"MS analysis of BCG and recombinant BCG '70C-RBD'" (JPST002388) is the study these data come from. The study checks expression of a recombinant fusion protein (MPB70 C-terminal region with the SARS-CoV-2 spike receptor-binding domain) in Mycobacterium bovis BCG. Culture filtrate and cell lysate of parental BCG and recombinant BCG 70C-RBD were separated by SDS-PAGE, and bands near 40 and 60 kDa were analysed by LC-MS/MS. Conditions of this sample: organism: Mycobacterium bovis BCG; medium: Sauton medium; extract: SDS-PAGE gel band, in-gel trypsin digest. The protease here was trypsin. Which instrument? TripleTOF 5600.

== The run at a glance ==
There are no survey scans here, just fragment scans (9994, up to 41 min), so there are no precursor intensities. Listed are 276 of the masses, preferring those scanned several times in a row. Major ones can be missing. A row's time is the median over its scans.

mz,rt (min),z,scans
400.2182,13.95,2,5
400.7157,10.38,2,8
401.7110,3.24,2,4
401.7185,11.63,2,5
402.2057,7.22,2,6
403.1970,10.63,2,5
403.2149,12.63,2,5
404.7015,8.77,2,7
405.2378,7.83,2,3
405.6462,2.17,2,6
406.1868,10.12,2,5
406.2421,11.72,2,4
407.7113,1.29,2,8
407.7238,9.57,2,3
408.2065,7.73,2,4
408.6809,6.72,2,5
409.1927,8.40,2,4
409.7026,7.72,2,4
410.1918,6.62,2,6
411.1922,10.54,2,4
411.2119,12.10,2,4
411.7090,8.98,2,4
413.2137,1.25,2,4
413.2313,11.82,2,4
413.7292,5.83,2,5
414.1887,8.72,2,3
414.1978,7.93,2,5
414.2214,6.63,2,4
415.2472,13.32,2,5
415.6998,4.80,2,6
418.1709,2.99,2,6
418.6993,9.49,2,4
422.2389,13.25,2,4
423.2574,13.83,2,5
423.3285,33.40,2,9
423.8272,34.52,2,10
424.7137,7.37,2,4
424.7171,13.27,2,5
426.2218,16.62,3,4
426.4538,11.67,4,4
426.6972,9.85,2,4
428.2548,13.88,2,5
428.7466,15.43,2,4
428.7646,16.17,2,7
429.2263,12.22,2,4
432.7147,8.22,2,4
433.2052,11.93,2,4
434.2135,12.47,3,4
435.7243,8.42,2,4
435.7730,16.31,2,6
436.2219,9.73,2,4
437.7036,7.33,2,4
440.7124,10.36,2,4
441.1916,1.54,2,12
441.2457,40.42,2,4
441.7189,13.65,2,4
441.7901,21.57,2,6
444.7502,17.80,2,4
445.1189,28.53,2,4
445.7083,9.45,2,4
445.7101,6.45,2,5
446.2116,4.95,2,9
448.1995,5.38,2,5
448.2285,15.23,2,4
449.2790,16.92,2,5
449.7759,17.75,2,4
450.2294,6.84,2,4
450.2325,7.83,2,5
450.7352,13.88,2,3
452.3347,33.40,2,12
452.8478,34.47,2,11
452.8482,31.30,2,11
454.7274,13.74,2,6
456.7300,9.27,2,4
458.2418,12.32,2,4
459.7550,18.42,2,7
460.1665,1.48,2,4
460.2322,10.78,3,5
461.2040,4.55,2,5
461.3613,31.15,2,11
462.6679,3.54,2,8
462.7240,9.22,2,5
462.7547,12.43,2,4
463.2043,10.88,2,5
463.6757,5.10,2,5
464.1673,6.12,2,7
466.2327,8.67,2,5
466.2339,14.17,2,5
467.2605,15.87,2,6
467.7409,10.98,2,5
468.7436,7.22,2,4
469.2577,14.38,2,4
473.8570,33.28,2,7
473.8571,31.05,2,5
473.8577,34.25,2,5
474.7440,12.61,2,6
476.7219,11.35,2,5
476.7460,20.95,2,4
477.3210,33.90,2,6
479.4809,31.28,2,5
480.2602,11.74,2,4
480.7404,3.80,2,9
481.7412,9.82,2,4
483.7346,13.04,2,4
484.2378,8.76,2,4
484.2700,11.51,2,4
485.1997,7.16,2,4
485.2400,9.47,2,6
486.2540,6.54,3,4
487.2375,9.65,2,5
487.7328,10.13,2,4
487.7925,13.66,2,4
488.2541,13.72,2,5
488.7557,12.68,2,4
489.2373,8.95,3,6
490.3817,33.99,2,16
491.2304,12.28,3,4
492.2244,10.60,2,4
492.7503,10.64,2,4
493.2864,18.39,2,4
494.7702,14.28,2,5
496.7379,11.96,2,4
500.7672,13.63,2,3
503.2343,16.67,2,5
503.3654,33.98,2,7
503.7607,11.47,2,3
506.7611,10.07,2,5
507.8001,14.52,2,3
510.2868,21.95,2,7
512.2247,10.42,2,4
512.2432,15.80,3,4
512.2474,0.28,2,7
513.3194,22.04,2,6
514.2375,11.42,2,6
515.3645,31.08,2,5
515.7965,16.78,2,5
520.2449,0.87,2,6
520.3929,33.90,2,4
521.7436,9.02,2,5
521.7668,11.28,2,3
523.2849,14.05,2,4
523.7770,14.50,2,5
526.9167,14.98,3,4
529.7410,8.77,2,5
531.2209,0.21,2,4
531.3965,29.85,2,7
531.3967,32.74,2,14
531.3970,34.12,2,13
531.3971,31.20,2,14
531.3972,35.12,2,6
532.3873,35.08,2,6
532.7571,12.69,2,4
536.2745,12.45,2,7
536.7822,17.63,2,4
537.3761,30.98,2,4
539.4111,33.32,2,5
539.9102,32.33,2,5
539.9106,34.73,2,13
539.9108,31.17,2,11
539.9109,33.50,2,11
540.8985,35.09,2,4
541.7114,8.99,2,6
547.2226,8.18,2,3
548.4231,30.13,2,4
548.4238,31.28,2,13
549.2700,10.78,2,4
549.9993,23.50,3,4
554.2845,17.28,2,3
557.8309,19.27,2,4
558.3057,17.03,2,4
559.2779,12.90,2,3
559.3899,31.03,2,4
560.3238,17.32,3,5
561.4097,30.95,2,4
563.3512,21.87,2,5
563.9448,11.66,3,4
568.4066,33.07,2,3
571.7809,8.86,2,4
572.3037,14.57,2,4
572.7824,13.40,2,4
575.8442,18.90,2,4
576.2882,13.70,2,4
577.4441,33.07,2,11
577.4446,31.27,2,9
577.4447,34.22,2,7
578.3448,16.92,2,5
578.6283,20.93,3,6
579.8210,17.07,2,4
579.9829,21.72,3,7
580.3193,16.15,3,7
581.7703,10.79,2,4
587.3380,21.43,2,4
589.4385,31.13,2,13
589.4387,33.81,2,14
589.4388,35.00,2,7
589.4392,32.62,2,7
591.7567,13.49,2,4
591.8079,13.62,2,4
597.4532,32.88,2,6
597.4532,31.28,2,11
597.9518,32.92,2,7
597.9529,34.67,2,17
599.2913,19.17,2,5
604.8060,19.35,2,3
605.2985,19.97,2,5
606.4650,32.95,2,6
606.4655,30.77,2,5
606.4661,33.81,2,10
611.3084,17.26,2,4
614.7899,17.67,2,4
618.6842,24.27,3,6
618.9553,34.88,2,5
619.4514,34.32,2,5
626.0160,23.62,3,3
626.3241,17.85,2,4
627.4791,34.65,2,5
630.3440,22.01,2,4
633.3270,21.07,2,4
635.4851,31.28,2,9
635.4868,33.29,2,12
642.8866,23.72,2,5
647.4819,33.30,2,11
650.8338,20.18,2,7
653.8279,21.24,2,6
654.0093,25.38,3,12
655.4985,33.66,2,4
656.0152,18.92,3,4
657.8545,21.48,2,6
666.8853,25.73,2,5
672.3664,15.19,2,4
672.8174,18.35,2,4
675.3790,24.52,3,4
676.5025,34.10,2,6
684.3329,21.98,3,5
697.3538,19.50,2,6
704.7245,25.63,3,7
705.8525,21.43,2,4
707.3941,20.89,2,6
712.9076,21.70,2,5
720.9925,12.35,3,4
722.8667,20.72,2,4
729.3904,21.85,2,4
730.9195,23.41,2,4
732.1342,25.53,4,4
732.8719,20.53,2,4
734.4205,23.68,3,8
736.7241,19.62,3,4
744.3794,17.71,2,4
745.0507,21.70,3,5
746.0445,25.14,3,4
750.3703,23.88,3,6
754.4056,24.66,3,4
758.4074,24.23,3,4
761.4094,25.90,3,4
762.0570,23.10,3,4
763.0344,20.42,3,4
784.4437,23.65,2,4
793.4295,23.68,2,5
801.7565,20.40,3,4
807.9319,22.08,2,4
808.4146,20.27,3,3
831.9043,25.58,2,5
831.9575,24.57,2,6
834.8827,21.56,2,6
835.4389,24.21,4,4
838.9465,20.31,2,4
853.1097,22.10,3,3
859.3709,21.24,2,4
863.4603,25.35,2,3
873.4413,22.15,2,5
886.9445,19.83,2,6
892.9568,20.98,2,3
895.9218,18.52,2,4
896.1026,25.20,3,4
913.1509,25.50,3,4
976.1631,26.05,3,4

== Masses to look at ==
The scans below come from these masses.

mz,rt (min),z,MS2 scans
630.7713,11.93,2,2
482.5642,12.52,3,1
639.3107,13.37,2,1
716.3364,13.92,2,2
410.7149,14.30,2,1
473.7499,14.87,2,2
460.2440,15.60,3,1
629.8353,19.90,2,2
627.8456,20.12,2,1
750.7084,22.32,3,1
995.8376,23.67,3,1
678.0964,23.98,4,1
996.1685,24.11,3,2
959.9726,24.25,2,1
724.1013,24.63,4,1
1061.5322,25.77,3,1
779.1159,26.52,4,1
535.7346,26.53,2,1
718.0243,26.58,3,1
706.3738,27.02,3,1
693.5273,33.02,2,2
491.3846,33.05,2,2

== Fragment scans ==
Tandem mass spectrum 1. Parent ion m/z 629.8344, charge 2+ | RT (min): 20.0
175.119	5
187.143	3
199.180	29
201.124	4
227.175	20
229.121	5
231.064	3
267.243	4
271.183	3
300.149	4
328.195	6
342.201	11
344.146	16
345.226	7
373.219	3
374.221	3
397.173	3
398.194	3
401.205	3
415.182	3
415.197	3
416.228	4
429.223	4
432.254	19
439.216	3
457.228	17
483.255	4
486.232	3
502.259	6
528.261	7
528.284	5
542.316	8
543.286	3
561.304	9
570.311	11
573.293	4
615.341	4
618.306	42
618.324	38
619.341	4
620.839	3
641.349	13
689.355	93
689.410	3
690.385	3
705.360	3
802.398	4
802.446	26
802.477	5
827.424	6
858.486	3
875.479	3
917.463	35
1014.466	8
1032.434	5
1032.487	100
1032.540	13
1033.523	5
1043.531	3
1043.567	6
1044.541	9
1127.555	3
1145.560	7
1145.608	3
Matches: {"LLDDLAGESGLR": "confident"}
What each peak is: y1 (175.119), y3 (345.226), y4 (432.254), y5 (561.304), y6 (618.324), y7 (689.355), y8 (802.446), y9 (917.463), y10 (1032.487), y11 (1145.560), y11^2 (573.293), b2 (227.175), b3 (342.201), b4 (457.228), b5 (570.311), b6 (641.349), b8 (827.424), y2-NH3 (271.183), y3-NH3 (328.195), y5-H2O (543.286), y10-H2O (1014.466), y11-H2O (1127.555), b4-H2O (439.216), a2 (199.180), a5 (542.316), p-H2O^2 (620.839), int(LD-CO) (201.124), int(LD) (229.121), int(DD) (231.064), int(LDD) (344.146), int(DDLA) (415.182)
Likely also present: TLGEELLEPTR (2+, m/z 629.34): y3 (373.219), b4 (401.205), y4 (502.259), y5 (615.341), y9 (1043.531)

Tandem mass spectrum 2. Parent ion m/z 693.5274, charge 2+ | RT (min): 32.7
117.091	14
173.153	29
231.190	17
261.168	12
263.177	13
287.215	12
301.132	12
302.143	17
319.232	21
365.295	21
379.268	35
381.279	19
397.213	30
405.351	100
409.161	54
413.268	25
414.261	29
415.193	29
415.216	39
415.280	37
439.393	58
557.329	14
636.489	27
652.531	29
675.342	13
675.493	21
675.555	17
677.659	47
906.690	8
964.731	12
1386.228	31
Matches: none found

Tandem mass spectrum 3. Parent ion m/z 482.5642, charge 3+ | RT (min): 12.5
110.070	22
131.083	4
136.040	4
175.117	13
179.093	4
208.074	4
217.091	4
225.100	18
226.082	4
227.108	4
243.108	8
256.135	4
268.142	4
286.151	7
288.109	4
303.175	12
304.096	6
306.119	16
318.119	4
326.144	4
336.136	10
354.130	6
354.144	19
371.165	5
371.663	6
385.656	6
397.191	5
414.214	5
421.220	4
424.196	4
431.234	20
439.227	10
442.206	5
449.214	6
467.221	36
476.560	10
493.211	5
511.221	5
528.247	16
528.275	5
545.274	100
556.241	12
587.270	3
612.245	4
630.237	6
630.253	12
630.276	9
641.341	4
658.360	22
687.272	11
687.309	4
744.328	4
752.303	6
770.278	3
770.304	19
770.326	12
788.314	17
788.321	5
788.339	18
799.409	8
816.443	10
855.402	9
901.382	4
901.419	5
Matches: {"HSEIM[Dioxidation]GTINQQR": "fairly confident"}
What each peak is: y1 (175.117), y2 (303.175), y3 (431.234), y4 (545.274), y5 (658.360), y7 (816.443), b2 (225.100), b3 (354.144), b4 (467.221), b5 (630.253), b6 (687.272), b7 (788.321), b8 (901.419), y2-NH3 (286.151), y3-NH3 (414.214), y4-NH3 (528.247), y5-NH3 (641.341), y7-NH3 (799.409), b3-H2O (336.136), b4-H2O (449.214), b5-H2O (612.245), b7-H2O (770.304), b7-H2O^2 (385.656), b8-H2O^2 (442.206), a3 (326.144), a4 (439.227), p-H2O^3 (476.560), int(NQ) (243.108), int(NQQ) (371.165), imm. H (110.070)

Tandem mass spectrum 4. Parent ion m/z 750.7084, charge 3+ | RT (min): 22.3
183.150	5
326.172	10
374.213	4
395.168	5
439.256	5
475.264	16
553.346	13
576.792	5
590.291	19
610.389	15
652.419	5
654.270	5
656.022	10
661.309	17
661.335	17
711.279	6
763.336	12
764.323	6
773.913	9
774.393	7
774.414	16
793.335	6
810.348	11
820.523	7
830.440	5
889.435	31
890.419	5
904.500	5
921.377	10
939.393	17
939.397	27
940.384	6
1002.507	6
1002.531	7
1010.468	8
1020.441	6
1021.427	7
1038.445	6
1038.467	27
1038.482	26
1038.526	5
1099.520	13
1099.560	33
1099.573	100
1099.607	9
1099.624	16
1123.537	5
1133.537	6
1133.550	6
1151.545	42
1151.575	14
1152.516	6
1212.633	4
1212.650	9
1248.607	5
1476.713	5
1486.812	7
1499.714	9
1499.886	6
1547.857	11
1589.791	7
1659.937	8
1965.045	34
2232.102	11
Matches: {"QEHC[Carbamidomethyl]VGVEVLPLDLADTQAR": "confident"}
What each peak is: y3 (374.213), y4 (475.264), y5 (590.291), y6 (661.335), y7 (774.414), y8 (889.435), y9 (1002.531), y10 (1099.573), y11 (1212.650), b3 (395.168), b5 (654.270), b6 (711.279), b7 (810.348), b8 (939.397), b9 (1038.467), b10 (1151.545), b11 (1248.607), b13 (1476.713), b14 (1589.791), b19^2 (1038.526), b7-NH3 (793.335), b8-H2O (921.377), b9-H2O (1020.441), b9-NH3 (1021.427), b10-H2O (1133.537), a9 (1010.468), int(PLD) (326.172), int(EVLP) (439.256)

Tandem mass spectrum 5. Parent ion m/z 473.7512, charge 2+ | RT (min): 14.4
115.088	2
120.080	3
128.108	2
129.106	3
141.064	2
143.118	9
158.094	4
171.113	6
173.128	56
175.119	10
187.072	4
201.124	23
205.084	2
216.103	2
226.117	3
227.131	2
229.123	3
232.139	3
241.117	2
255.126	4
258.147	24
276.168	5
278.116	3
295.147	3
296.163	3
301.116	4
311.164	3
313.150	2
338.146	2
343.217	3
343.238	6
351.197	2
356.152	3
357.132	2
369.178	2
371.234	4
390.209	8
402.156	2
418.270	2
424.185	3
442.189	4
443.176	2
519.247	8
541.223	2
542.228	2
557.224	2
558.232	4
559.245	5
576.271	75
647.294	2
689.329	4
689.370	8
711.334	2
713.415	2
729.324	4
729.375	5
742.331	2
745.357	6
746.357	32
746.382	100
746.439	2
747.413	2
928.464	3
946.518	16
Matches: {"SLGIGENTR": "confident"}
What each peak is: y1 (175.119), y2 (276.168), y3 (390.209), y4 (519.247), y5 (576.271), y6 (689.370), y7 (746.382), b2 (201.124), b3 (258.147), b4 (371.234), y1-NH3 (158.094), y5-NH3 (559.245), y7-NH3 (729.375), a2 (173.128), a4 (343.238), int(LG-CO) (143.118), int(LG) (171.113), int(GE) (187.072), int(NT) (216.103), int(GEN) (301.116)

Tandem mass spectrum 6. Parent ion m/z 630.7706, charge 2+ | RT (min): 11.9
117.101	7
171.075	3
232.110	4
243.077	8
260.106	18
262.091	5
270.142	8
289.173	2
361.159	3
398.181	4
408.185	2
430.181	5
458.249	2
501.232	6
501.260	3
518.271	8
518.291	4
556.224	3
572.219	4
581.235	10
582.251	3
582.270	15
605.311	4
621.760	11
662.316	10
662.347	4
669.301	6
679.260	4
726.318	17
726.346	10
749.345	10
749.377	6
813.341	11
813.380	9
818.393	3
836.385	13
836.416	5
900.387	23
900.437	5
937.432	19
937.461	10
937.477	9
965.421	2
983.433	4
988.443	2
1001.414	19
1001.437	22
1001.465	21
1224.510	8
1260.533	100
Matches: {"VC[Carbamidomethyl]TSSGSPM[Oxidation]YR": "confident"}
What each peak is: y4 (582.270), y5 (669.301), y6 (726.318), y8 (900.387), y9 (1001.437), y10^2 (581.235), b2 (260.106), b3 (361.159), b7 (679.260), y4-CH4SO (518.271), y5-CH4SO (605.311), y6-CH4SO (662.316), y7-H2O^2 (398.181), y8-CH4SO (836.385), y9-CH4SO (937.432), y9-H2O (983.433), b4-H2O (430.181), a2 (232.110), p-H2O^2 (621.760), p (1260.533)

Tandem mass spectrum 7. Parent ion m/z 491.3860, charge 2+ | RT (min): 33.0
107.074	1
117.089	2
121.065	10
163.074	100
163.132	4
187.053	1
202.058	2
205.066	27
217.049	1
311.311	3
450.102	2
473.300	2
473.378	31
Matches: unidentified

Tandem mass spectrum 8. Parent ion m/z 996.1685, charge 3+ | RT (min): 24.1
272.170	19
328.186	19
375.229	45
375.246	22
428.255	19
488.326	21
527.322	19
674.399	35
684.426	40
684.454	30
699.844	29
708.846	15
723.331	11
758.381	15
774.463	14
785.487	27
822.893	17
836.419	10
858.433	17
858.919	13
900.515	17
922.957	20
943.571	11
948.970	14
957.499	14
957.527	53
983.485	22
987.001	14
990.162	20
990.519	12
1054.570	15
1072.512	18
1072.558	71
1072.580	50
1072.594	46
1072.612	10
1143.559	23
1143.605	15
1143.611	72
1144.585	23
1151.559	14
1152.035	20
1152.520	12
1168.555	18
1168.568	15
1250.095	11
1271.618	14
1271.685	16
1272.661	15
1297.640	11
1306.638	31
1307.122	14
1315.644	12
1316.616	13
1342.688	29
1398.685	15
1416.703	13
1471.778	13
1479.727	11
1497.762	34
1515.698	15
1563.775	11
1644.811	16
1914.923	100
Matches: {"EGGVGVHSIFGGAFTVEAQAN[Deamidated]GDTPVITVR": "confident"}
What each peak is: y3 (375.229), y4 (488.326), y6 (684.454), y7 (785.487), y8 (900.515), y9 (957.527), y10 (1072.558), y11 (1143.605), y12 (1271.685), y13 (1342.688), y14 (1471.778), b8 (723.331), b9 (836.419), b10 (983.485), b13 (1168.568), b14 (1315.644), b15 (1416.703), b15^2 (708.846), b16^2 (758.381), b17 (1644.811), b17^2 (822.893), b18^2 (858.433), b20 (1914.923), b24^2 (1152.035), b26^2 (1250.095), b27^2 (1306.638), y10-H2O (1054.570), b14-H2O (1297.640), b15-H2O (1398.685), b15-H2O^2 (699.844), b16-H2O (1497.762), b20-H2O^2 (948.970), b24-NH3^2 (1143.559), p-H2O^3 (990.162), p-NH3^3 (990.519), b24^2+i (1152.520), b27^2+i (1307.122)

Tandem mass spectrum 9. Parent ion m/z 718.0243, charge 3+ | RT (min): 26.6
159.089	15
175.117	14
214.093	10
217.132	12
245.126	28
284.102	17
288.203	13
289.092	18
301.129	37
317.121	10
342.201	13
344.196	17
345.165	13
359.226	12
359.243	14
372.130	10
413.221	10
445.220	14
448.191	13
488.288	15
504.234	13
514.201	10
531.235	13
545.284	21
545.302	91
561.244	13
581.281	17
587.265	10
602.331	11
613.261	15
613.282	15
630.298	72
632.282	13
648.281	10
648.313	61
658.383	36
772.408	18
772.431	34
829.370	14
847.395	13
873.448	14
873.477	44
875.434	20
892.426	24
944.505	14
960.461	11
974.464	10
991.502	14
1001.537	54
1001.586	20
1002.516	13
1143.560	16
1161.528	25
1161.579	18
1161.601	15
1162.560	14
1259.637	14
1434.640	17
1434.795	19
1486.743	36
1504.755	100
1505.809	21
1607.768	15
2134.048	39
Matches: {"WNFTVPFVC[Carbamidomethyl]GATNLGEALR": "confident"}
What each peak is: y1 (175.117), y2 (288.203), y3 (359.243), y4 (488.288), y5 (545.302), y6 (658.383), y7 (772.431), y8 (873.477), y9 (944.505), y10 (1001.537), y11 (1161.579), y11^2 (581.281), y14 (1504.755), b2 (301.129), b3 (448.191), b5 (648.313), b7 (892.426), b8 (991.502), b14 (1607.768), y11-H2O (1143.560), y14-H2O (1486.743), b2-NH3 (284.102), b4-H2O (531.235), b5-H2O (630.298), b8-NH3 (974.464), a1 (159.089), int(PF-CO) (217.132), int(PF) (245.126), int(C[Carbamidomethyl]GA) (289.092), int(VPF) (344.196), int(PFVC[Carbamidomethyl]) (504.234), int(PFVC[Carbamidomethyl]G) (561.244), int(PFVC[Carbamidomethyl]GA) (632.282)

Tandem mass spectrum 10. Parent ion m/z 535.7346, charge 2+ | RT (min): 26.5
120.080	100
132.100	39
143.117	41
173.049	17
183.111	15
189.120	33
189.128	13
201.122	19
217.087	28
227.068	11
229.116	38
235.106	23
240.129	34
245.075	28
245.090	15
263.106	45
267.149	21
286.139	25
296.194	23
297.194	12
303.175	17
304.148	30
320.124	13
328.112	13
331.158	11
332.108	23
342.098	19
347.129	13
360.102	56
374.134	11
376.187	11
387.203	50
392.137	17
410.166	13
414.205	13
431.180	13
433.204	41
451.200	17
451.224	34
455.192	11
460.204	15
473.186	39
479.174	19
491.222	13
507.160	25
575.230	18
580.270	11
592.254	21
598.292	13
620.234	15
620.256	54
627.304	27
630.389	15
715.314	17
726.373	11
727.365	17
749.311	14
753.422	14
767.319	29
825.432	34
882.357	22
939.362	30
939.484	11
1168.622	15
Matches: {"LDEDFFDGL": "confident"}
What each peak is: y1 (132.100), y2 (189.120), y3 (304.148), y4 (451.224), y5 (598.292), b2 (229.116), b4 (473.186), b5 (620.256), b6 (767.319), b7 (882.357), b8 (939.362), y3-H2O (286.139), y4-H2O (433.204), y5-H2O (580.270), b6-H2O (749.311), a2 (201.122), a5 (592.254), int(FDG) (320.124), int(DED) (360.102), int(EDF-H2O) (374.134), int(EDF) (392.137), int(DFF) (410.166), int(DEDF) (507.160), imm. F (120.080)

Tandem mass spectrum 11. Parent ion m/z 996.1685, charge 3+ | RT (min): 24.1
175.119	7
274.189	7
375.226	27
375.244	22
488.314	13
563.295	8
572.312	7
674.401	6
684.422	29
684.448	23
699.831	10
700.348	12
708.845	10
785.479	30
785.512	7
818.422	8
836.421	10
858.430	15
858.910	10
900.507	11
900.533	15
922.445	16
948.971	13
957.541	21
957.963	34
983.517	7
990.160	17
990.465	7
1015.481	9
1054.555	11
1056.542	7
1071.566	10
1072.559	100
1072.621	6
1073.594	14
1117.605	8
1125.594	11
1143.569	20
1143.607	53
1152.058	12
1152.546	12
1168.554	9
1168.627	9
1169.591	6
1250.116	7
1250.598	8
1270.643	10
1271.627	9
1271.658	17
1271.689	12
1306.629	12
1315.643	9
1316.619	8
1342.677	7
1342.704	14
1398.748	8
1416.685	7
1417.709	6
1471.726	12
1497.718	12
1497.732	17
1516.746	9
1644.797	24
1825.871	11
The same precursor as scan 8 and at about the same time. Shared peaks include that scan's y6, y7, y8, y9, y10, y11, y12 and y13.
Matches: {"EGGVGVHSIFGGAFTVEAQAN[Deamidated]GDTPVITVR": "confident"}
What each peak is: y1 (175.119), y2 (274.189), y3 (375.226), y4 (488.314), y6 (684.448), y7 (785.479), y8 (900.507), y9 (957.541), y10 (1072.559), y11 (1143.607), y11^2 (572.312), y12 (1271.658), y13 (1342.704), y14 (1471.726), b9 (836.421), b10 (983.517), b13 (1168.554), b14 (1315.643), b15 (1416.685), b15^2 (708.845), b17 (1644.797), b18^2 (858.430), b19^2 (922.445), b20^2 (957.963), b21^2 (1015.481), b24^2 (1152.058), b26^2 (1250.116), b27^2 (1306.629), y10-H2O (1054.555), y11-H2O (1125.594), y11-H2O^2 (563.295), b9-H2O (818.422), b15-H2O^2 (699.831), b16-H2O (1497.732), b19-H2O (1825.871), b20-H2O^2 (948.971), p-H2O^3 (990.160), p-NH3^3 (990.465), b24^2+i (1152.546), b26^2+i (1250.598), b15+i (1417.709)

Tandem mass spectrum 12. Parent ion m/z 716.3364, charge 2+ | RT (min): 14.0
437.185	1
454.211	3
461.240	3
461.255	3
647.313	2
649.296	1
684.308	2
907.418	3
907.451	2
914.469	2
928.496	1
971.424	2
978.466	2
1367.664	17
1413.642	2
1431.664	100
Matches: {"[Gln->pyro-Glu]-QRADAM[Oxidation]LADAQSR": "fairly confident"}
What each peak is: y4 (461.240), y6 (647.313), y8 (907.418), y9 (978.466), b4 (454.211), b9 (971.424), y9-CH4SO (914.469), b4-NH3 (437.185), p (1431.664)

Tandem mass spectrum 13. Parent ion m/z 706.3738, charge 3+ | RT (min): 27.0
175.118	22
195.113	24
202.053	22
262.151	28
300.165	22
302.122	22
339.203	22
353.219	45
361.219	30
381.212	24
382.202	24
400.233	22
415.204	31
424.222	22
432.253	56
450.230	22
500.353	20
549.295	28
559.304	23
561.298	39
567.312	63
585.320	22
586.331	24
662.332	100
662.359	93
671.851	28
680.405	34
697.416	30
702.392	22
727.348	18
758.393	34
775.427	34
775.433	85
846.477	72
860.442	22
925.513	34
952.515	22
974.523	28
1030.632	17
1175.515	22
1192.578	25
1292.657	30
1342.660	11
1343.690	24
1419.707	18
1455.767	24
Matches: {"EVGLSVLQVW[Dioxidation]QALTEAVSR": "fairly confident"}
What each peak is: y1 (175.118), y2 (262.151), y3 (361.219), y4 (432.253), y5 (561.298), y6 (662.359), y7 (775.433), y8 (846.477), y9 (974.523), y10 (1192.578), y12 (1419.707), b6 (585.320), b9 (925.513), b12 (1342.660), b13 (1455.767), y7-NH3 (758.393), b4-H2O (381.212), b6-H2O (567.312), b7-H2O (680.405)

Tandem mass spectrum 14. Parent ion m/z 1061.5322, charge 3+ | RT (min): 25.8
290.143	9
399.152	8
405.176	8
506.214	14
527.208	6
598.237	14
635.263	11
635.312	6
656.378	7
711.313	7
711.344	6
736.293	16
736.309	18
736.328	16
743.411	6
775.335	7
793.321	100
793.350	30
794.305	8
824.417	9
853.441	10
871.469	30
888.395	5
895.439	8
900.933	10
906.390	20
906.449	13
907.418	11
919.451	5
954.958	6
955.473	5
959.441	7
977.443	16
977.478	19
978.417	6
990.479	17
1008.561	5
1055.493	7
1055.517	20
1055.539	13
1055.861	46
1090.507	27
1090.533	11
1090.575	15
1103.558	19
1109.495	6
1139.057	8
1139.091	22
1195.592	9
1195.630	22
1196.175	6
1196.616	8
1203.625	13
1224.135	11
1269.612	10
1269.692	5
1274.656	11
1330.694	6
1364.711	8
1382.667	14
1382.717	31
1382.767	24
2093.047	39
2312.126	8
Matches: {"LFAGPGLSQPSDVLPADDGAAILALGTETDDR": "confident"}
What each peak is: y2 (290.143), y3 (405.176), y4 (506.214), y5 (635.263), y6 (736.309), y7 (793.321), y8 (906.390), y9 (977.443), y10 (1090.533), y11 (1203.625), y12 (1274.656), y18^2 (900.933), y23 (2312.126), b7 (656.378), b8 (743.411), b9 (871.469), b11 (1055.539), b13 (1269.612), b14 (1382.717), b22 (2093.047), y7-H2O (775.335), y8-H2O (888.395), y9-H2O (959.441), y21-H2O^2 (1055.517), b9-H2O (853.441), b14-H2O (1364.711), p-NH3^3 (1055.861), int(PADD) (399.152), int(PADDGA) (527.208)

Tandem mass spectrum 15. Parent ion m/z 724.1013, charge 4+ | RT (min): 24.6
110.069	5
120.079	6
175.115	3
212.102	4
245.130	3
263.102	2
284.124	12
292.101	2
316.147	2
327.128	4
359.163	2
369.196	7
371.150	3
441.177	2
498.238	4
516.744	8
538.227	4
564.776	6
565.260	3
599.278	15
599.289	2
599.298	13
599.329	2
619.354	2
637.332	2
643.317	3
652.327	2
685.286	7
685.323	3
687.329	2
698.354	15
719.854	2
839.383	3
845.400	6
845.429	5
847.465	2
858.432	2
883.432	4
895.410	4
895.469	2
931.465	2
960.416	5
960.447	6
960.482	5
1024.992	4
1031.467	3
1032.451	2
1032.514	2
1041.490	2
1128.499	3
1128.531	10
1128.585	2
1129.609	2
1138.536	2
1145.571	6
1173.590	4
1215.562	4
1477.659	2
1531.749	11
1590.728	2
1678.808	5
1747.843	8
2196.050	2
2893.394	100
Matches: {"FPNPNDPLHLASIDFSPADFVTEGHR": "confident"}
What each peak is: y1 (175.115), y3 (369.196), y4 (498.238), y5 (599.289), y6 (698.354), y7 (845.429), y8 (960.447), y9 (1031.467), y10 (1128.531), y10^2 (564.776), y11 (1215.562), y13 (1477.659), y14 (1590.728), y15^2 (839.383), y17^2 (931.465), y25^4 (687.329), b2 (245.130), b3 (359.163), b6 (685.286), b8 (895.410), b9 (1032.514), b9^2 (516.744), b10 (1145.571), b12^2 (652.327), b14 (1531.749), b15 (1678.808), b16^2 (883.432), b19^2 (1024.992), b20 (2196.050), y11-H2O^2 (599.278), b12-H2O^2 (643.317), b16-H2O (1747.843), p-NH3^4 (719.854), p (2893.394), int(PN) (212.102), int(DF) (263.102), int(PAD) (284.124), int(SID) (316.147), int(PND) (327.128), int(SPAD) (371.150), int(NPND) (441.177), int(PNPND) (538.227), int(PLHLAS) (619.354), imm. H (110.069), imm. F (120.079)

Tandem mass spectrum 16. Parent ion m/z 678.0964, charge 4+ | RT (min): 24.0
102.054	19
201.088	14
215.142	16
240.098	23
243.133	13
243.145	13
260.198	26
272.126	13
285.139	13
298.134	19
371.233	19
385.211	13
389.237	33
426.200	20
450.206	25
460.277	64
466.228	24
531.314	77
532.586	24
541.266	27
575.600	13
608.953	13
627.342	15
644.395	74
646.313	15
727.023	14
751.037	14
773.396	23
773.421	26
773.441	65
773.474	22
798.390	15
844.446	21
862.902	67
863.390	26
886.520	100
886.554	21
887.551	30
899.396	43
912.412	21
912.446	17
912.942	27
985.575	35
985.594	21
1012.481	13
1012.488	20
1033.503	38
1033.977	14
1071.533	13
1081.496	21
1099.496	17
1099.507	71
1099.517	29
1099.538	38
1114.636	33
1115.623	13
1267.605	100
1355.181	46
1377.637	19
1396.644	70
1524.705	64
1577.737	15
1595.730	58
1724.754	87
Matches: {"HFLRDDDLSPAEQAEVLELAAELK": "confident"}
What each peak is: y2 (260.198), y3 (389.237), y4 (460.277), y5 (531.314), y6 (644.395), y7 (773.441), y8 (886.520), y9 (985.594), y10 (1114.636), b2 (285.139), b7 (899.396), b7^2 (450.206), b8 (1012.488), b9 (1099.517), b11 (1267.605), b12 (1396.644), b12^3 (466.228), b13 (1524.705), b14 (1595.730), b14^2 (798.390), b14^3 (532.586), b15 (1724.754), b15^2 (862.902), b15^3 (575.600), b16^2 (912.446), b17^3 (646.313), b18^2 (1033.503), b19^3 (727.023), y3-H2O (371.233), b9-H2O (1081.496), b9-H2O^2 (541.266), b14-H2O (1577.737), a9 (1071.533), p^2 (1355.181), int(AE) (201.088), int(LE-CO) (215.142), int(LE) (243.133), int(AAE) (272.126), int(PAE) (298.134), int(ELAA) (385.211), int(PAEQ) (426.200), imm. E (102.054), b15^2+i (863.390), b16^2+i (912.942), y10+i (1115.623)

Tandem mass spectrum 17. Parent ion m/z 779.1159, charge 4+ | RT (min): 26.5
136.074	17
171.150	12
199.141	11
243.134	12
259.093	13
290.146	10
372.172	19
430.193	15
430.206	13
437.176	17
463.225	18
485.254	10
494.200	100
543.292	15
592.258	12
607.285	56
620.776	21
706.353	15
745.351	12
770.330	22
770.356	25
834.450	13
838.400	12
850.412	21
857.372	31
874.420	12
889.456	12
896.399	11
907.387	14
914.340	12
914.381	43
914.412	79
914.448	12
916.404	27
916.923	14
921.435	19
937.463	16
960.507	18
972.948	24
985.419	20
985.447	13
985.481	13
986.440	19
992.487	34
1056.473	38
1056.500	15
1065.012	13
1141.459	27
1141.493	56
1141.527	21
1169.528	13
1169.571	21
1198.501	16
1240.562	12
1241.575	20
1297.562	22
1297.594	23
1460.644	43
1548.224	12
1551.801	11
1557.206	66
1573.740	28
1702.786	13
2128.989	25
Matches: {"VVIGHC[Carbamidomethyl]GDSTDVGYLEELIAAGSYLGM[Oxidation]DR": "confident"}
What each peak is: y2 (290.146), y3 (437.176), y4 (494.200), y5 (607.285), y6 (770.356), y7 (857.372), y8 (914.412), y9 (985.447), y10 (1056.473), y11 (1169.571), y13^2 (706.353), y17^2 (937.463), b2 (199.141), b8 (838.400), b9^2 (463.225), b11 (1141.493), b12 (1240.562), b12^2 (620.776), b13 (1297.594), b14 (1460.644), b15 (1573.740), b16 (1702.786), b17^2 (916.404), b18^2 (972.948), b20 (2128.989), b20^2 (1065.012), y4-CH4SO (430.206), y5-CH4SO (543.292), y8-CH4SO (850.412), y8-H2O (896.399), y9-CH4SO (921.435), y10-CH4SO (992.487), b9-H2O (907.387), a2 (171.150), int(LE) (243.134), int(EE) (259.093), int(LEE) (372.172), int(LEEL) (485.254), imm. Y (136.074)

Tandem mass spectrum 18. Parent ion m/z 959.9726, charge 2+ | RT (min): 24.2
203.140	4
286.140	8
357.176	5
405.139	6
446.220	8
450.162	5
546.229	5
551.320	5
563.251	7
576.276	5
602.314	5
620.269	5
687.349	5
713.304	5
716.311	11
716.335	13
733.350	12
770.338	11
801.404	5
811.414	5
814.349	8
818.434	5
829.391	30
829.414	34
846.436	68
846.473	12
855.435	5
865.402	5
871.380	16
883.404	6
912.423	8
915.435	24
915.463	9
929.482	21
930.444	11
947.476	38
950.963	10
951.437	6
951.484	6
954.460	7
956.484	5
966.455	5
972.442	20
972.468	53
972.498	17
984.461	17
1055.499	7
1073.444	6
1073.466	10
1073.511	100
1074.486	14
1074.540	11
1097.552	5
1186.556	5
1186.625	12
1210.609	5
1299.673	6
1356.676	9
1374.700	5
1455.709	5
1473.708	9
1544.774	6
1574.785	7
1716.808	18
Matches: {"YDGNLGLITPTGDGVADGLA": "confident"}
What each peak is: y2 (203.140), y5 (446.220), y7 (602.314), y11 (972.468), y12 (1073.511), y13 (1186.625), y14 (1299.673), y15 (1356.676), b4 (450.162), b5 (563.251), b6 (620.269), b7 (733.350), b8 (846.436), b9 (947.476), b15 (1473.708), b16 (1544.774), b18 (1716.808), y4-H2O (357.176), y11-H2O (954.460), y12-H2O (1055.499), b5-NH3 (546.229), b7-NH3 (716.335), b8-NH3 (829.414), b9-H2O (929.482), b9-NH3 (930.444), b15-H2O (1455.709), a8 (818.434), p-H2O^2 (950.963), p-NH3^2 (951.437), int(VAD) (286.140)

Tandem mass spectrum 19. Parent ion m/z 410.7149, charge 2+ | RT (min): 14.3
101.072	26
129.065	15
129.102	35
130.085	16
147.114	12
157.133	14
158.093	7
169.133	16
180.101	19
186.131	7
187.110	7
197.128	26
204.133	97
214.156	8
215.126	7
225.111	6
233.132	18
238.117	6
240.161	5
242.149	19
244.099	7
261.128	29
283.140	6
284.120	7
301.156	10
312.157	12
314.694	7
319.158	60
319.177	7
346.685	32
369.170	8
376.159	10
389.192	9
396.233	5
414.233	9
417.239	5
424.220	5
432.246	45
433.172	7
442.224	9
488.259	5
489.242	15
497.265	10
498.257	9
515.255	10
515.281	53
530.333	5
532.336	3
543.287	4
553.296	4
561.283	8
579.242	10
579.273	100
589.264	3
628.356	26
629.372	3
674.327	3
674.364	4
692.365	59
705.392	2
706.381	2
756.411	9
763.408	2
Matches: {"GAIM[Oxidation]LDGK": "confident"}
What each peak is: y1 (147.114), y2 (204.133), y3 (319.158), y4 (432.246), y5 (579.273), y6 (692.365), y6^2 (346.685), y7 (763.408), b2 (129.065), b3 (242.149), b4 (389.192), b7 (674.327), y1-H2O (129.102), y1-NH3 (130.085), y2-NH3 (187.110), y3-H2O (301.156), y4-H2O (414.233), y5-CH4SO (515.281), y5-H2O (561.283), y6-H2O (674.364), b6-CH4SO (553.296), a2 (101.072), a3 (214.156), int(IM[Oxidation]-CO) (233.132), int(IM[Oxidation]) (261.128), int(M[Oxidation]LD) (376.159), int(M[Oxidation]LDG) (433.172), int(IM[Oxidation]LD) (489.242)

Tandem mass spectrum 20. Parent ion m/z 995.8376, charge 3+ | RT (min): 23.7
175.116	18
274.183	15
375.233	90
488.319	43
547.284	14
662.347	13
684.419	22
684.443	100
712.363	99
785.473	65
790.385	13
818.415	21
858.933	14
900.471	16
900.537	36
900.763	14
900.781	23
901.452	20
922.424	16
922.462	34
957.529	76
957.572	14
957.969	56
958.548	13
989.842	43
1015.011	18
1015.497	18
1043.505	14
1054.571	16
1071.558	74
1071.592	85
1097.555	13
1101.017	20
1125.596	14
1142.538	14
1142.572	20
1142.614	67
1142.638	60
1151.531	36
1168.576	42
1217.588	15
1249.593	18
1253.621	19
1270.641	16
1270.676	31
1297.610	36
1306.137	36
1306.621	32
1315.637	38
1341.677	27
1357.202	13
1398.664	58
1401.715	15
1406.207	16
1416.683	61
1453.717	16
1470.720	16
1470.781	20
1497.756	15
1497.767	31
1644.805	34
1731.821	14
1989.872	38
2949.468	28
Relative to scan 8, the neutral mass is about 0.99 Da lighter. The peaks in common include that scan's b14, b15, b17, y3, y4, y6, y7 and y9. Shifted by that mass, divided by the ion's charge: that scan's b24^2 to 1151.531, b26^2 to 1249.593, b27^2 to 1306.137, y11 to 1142.614, y12 to 1270.676.
Matches: {"EGGVGVHSIFGGAFTVEAQANGDTPVITVR": "confident"}
What each peak is: y1 (175.116), y2 (274.183), y3 (375.233), y4 (488.319), y6 (684.443), y7 (785.473), y8 (900.537), y9 (957.529), y10 (1071.592), y11 (1142.614), y12 (1270.676), y13 (1341.677), y14 (1470.781), b12 (1097.555), b13 (1168.576), b14 (1315.637), b15 (1416.683), b17 (1644.805), b19^2 (922.462), b20^2 (957.969), b21^2 (1015.011), b22^2 (1043.505), b23^2 (1101.017), b24^2 (1151.531), b26^2 (1249.593), b27^2 (1306.137), b29^2 (1406.207), y10-NH3 (1054.571), y11-NH3 (1125.596), y12-NH3 (1253.621), y13-H2O^2 (662.347), y14-NH3 (1453.717), y17-H2O^2 (900.471), b9-H2O (818.415), b14-H2O (1297.610), b15-H2O (1398.664), b16-H2O (1497.756), b24-H2O^2 (1142.538), p-H2O^3 (989.842), y9+i (958.548), b21^2+i (1015.497), b27^2+i (1306.621)

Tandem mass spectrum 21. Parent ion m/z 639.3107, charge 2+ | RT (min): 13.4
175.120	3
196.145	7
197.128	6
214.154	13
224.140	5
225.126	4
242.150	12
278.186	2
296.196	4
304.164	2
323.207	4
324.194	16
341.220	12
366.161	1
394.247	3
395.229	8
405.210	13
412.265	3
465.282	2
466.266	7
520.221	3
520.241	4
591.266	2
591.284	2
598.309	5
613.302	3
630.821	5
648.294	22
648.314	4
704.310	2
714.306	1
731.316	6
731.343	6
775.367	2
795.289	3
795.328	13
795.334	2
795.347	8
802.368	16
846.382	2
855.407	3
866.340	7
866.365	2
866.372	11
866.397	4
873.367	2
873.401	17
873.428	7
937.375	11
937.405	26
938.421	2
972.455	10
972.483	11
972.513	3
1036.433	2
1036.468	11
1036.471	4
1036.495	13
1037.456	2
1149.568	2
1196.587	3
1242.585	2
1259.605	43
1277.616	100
Matches: {"QLVAAM[Oxidation]GADTER": "confident"}
What each peak is: y1 (175.120), y2 (304.164), y3 (405.210), y4 (520.241), y5 (591.266), y6 (648.294), y7 (795.328), y8 (866.365), y9 (937.405), y10 (1036.471), y11 (1149.568), b2 (242.150), b3 (341.220), b4 (412.265), b9 (873.401), y7-CH4SO (731.343), y8-CH4SO (802.368), y10-CH4SO (972.483), b2-H2O (224.140), b2-NH3 (225.126), b3-H2O (323.207), b3-NH3 (324.194), b4-H2O (394.247), b4-NH3 (395.229), b5-H2O (465.282), b5-NH3 (466.266), b6-NH3 (613.302), b9-H2O (855.407), a2 (214.154), p (1277.616), y9+i (938.421)

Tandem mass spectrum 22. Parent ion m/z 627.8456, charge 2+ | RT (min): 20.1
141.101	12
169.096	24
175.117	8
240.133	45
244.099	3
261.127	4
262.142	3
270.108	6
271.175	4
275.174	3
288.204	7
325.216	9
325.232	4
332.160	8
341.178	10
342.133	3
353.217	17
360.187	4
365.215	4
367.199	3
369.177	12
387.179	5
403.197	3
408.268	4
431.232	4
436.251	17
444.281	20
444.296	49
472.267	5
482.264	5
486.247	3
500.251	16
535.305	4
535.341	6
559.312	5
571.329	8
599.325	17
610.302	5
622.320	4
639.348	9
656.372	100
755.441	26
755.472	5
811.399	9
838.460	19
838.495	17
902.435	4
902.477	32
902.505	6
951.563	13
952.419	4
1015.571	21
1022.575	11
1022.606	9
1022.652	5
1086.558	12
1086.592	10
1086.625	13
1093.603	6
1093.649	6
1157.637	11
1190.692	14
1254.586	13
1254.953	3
Matches: {"PAALM[Oxidation]VPDGVLR": "confident"}
What each peak is: y1 (175.117), y2 (288.204), y4 (444.296), y5 (559.312), y6 (656.372), y7 (755.441), y8 (902.477), y9 (1015.571), y10 (1086.592), y11 (1157.637), b2 (169.096), b3 (240.133), b4 (353.217), b5 (500.251), b6 (599.325), b8 (811.399), y2-NH3 (271.175), y6-NH3 (639.348), y9-CH4SO (951.563), y10-CH4SO (1022.606), y11-CH4SO (1093.649), b5-CH4SO (436.251), a2 (141.101), a6 (571.329), int(LM[Oxidation]) (261.127), int(PDG) (270.108), int(ALM[Oxidation]) (332.160), int(VPDG) (369.177), int(AALM[Oxidation]) (403.197), int(ALM[Oxidation]V) (431.232), int(PDGVL) (482.264)

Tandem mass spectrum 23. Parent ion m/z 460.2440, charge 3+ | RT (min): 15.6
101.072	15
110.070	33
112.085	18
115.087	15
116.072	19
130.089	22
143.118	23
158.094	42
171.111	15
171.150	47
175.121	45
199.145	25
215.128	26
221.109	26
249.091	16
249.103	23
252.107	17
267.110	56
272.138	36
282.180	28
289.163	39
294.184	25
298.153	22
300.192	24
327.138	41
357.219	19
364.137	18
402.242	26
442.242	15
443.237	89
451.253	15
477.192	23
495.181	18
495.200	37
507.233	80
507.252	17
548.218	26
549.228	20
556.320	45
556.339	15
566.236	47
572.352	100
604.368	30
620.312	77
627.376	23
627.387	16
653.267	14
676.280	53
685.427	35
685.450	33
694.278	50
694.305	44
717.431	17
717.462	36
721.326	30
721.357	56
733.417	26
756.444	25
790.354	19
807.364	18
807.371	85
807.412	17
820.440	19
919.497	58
Matches: {"EHNNAQLIGIGGR": "confident"}
What each peak is: y1 (175.121), y3 (289.163), y4 (402.242), y6 (572.352), y7 (685.427), b2 (267.110), b4 (495.200), b5 (566.236), b6 (694.278), b7 (807.371), y1-NH3 (158.094), y3-NH3 (272.138), y5-NH3 (442.242), b2-H2O (249.103), b3-NH3 (364.137), b4-H2O (477.192), b5-H2O (548.218), b6-H2O (676.280), b7-NH3 (790.354), imm. Q (101.072), imm. H (110.070), imm. R-NH3 (112.085)

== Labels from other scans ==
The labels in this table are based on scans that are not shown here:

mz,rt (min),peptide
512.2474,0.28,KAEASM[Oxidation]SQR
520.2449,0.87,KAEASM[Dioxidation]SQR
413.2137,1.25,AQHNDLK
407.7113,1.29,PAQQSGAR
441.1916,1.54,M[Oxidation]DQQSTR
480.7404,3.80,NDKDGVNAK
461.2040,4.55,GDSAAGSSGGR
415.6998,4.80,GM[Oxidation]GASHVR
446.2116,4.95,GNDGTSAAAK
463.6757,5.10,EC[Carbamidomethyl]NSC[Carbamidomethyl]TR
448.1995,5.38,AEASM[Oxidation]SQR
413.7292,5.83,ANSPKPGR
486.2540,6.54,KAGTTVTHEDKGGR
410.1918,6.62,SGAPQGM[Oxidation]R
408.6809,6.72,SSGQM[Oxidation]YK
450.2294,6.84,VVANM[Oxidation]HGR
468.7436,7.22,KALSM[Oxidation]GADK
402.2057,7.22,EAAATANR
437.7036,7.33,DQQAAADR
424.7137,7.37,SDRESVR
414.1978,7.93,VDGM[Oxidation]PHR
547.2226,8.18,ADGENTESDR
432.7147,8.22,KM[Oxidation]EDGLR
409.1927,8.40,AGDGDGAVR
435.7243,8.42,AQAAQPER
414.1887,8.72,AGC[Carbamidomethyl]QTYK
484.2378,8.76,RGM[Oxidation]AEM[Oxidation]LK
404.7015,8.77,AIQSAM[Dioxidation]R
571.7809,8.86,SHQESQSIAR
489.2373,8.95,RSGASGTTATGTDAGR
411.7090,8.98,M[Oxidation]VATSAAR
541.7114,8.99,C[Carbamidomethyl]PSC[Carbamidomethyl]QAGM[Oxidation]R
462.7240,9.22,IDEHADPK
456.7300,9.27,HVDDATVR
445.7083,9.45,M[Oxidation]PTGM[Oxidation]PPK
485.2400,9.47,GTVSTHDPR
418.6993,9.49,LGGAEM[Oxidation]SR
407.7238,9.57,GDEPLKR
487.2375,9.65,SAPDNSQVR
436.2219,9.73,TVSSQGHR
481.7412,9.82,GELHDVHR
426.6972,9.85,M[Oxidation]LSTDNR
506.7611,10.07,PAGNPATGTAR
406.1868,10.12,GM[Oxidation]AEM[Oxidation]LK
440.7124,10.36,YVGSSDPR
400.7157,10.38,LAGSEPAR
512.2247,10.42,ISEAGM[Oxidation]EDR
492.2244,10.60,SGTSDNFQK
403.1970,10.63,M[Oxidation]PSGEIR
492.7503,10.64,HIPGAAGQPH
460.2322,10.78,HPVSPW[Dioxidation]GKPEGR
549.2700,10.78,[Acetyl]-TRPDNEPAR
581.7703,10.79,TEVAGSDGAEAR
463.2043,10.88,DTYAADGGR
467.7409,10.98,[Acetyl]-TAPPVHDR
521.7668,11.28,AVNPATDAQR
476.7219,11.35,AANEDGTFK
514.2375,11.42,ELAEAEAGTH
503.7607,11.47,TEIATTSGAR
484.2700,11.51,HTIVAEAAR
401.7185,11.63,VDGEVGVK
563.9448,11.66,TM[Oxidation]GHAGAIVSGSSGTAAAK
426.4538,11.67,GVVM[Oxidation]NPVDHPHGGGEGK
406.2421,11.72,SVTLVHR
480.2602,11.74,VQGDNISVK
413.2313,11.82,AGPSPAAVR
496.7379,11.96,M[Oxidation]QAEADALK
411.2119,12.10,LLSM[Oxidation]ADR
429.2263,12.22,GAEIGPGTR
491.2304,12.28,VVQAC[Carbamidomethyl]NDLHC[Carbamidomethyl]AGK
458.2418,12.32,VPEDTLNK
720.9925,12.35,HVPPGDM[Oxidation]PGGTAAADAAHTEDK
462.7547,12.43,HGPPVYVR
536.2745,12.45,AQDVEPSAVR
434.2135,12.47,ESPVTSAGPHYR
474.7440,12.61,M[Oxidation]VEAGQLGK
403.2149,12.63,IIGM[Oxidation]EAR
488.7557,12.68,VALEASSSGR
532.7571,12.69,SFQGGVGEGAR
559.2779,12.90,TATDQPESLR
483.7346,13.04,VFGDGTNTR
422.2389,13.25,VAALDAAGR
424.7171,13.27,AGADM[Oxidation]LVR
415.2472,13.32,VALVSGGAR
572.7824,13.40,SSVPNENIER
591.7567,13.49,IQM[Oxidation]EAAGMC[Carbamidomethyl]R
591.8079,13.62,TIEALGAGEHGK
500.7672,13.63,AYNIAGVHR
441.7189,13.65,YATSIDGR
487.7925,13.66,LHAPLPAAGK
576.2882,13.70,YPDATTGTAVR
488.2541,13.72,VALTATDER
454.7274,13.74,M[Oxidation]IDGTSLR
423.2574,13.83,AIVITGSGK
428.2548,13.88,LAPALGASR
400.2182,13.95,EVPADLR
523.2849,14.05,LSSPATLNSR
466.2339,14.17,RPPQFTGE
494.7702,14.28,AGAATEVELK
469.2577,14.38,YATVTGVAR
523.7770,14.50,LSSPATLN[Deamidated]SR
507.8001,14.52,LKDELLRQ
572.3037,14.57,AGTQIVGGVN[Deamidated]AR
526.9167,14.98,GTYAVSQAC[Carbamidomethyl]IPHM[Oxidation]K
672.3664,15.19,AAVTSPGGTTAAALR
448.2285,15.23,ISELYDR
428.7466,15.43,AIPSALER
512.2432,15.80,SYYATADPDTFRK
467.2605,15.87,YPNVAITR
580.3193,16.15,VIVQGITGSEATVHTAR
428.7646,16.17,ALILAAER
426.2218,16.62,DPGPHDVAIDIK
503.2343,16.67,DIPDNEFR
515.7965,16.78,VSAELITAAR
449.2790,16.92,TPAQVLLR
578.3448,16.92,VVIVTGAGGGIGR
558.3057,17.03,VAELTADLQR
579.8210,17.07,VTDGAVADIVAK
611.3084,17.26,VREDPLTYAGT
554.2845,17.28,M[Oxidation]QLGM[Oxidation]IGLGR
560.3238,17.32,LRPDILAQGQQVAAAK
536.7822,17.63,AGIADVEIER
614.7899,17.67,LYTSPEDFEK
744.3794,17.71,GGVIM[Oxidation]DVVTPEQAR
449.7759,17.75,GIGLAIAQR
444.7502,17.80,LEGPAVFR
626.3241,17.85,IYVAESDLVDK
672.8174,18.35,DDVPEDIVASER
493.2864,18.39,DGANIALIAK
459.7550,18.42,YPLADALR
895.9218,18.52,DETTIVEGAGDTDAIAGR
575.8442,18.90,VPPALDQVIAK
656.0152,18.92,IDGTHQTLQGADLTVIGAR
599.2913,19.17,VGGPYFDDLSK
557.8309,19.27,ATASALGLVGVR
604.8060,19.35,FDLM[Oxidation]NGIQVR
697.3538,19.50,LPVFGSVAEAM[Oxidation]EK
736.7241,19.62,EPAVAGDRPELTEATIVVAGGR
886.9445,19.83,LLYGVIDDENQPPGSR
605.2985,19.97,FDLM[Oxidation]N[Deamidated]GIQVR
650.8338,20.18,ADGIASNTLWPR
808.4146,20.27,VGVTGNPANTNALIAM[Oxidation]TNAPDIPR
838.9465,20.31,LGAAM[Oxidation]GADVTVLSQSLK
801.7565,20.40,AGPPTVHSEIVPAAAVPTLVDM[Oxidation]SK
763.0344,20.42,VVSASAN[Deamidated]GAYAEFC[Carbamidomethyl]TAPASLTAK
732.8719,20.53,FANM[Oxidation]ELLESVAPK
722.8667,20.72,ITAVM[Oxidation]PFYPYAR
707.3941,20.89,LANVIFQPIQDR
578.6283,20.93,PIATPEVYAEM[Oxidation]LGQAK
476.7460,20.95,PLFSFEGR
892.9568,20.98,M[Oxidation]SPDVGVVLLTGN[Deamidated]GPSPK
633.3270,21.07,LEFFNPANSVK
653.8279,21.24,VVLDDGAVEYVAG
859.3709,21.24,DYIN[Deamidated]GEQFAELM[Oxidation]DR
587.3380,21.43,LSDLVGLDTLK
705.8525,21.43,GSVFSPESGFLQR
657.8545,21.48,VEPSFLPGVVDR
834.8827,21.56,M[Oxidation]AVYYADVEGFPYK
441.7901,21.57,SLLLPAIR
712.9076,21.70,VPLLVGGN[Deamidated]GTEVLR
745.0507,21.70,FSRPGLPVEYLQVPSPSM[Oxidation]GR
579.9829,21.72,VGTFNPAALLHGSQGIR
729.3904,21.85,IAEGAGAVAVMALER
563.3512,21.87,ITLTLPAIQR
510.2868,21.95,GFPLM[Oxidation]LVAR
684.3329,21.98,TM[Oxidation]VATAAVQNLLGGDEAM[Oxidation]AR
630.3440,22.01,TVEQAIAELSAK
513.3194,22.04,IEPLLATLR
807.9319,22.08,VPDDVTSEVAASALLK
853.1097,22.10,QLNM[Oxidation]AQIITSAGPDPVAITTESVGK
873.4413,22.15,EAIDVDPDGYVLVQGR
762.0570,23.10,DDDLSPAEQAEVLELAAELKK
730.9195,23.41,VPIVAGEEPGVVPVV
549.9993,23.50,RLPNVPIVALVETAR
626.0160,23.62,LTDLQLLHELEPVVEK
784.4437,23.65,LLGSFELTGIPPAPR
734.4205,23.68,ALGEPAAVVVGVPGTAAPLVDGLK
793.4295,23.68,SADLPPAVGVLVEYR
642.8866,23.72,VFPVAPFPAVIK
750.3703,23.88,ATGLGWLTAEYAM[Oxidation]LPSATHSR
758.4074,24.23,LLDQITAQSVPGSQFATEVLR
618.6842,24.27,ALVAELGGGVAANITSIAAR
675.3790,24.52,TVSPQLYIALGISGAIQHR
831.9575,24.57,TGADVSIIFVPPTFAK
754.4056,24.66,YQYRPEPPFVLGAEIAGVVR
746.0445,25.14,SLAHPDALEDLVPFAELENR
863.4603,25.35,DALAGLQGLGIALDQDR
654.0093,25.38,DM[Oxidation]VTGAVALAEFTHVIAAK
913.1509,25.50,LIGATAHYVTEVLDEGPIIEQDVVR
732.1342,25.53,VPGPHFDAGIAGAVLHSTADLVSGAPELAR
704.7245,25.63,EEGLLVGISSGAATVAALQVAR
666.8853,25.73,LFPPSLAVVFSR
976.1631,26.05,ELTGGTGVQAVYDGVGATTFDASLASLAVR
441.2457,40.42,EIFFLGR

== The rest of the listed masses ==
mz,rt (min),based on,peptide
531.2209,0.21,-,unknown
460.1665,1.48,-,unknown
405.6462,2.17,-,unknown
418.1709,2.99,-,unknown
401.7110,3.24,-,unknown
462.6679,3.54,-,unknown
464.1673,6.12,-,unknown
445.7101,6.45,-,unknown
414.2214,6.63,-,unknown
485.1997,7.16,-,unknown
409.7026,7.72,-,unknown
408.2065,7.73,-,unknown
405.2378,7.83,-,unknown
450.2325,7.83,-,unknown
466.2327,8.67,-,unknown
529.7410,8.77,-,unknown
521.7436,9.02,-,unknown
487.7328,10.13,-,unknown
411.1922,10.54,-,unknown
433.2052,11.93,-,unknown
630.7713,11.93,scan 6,VC[Carbamidomethyl]TSSGSPM[Oxidation]YR
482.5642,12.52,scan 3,HSEIM[Dioxidation]GTINQQR
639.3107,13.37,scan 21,QLVAAM[Oxidation]GADTER
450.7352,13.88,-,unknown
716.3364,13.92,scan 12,[Gln->pyro-Glu]-QRADAM[Oxidation]LADAQSR
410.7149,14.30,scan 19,GAIM[Oxidation]LDGK
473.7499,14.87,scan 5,SLGIGENTR
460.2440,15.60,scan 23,EHNNAQLIGIGGR
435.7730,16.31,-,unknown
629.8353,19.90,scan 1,LLDDLAGESGLR
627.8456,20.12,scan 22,PAALM[Oxidation]VPDGVLR
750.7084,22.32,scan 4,QEHC[Carbamidomethyl]VGVEVLPLDLADTQAR
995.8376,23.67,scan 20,EGGVGVHSIFGGAFTVEAQANGDTPVITVR
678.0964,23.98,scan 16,HFLRDDDLSPAEQAEVLELAAELK
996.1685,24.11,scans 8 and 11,EGGVGVHSIFGGAFTVEAQAN[Deamidated]GDTPVITVR
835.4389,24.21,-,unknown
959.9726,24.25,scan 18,YDGNLGLITPTGDGVADGLA
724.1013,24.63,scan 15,FPNPNDPLHLASIDFSPADFVTEGHR
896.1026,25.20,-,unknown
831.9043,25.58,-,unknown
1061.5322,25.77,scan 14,LFAGPGLSQPSDVLPADDGAAILALGTETDDR
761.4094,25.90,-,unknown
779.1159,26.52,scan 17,VVIGHC[Carbamidomethyl]GDSTDVGYLEELIAAGSYLGM[Oxidation]DR
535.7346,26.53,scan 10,LDEDFFDGL
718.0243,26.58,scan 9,WNFTVPFVC[Carbamidomethyl]GATNLGEALR
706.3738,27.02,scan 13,EVGLSVLQVW[Dioxidation]QALTEAVSR
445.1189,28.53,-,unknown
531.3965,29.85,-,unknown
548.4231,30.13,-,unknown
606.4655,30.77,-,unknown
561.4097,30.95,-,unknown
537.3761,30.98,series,"likely an ethoxylated polymer, one of a series 44.026 Da apart in neutral mass"
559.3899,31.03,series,"likely an ethoxylated polymer, one of a series 44.026 Da apart in neutral mass"
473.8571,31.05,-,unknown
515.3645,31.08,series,"likely an ethoxylated polymer, one of a series 44.026 Da apart in neutral mass"
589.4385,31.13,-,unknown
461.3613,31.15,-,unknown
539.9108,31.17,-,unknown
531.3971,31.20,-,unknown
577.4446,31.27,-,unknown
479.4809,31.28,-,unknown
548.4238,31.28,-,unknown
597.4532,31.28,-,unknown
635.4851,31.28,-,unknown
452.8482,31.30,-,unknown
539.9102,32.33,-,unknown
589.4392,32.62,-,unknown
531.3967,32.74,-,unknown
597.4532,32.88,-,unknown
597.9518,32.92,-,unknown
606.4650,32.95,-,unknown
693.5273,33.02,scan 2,unknown
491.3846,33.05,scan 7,unknown
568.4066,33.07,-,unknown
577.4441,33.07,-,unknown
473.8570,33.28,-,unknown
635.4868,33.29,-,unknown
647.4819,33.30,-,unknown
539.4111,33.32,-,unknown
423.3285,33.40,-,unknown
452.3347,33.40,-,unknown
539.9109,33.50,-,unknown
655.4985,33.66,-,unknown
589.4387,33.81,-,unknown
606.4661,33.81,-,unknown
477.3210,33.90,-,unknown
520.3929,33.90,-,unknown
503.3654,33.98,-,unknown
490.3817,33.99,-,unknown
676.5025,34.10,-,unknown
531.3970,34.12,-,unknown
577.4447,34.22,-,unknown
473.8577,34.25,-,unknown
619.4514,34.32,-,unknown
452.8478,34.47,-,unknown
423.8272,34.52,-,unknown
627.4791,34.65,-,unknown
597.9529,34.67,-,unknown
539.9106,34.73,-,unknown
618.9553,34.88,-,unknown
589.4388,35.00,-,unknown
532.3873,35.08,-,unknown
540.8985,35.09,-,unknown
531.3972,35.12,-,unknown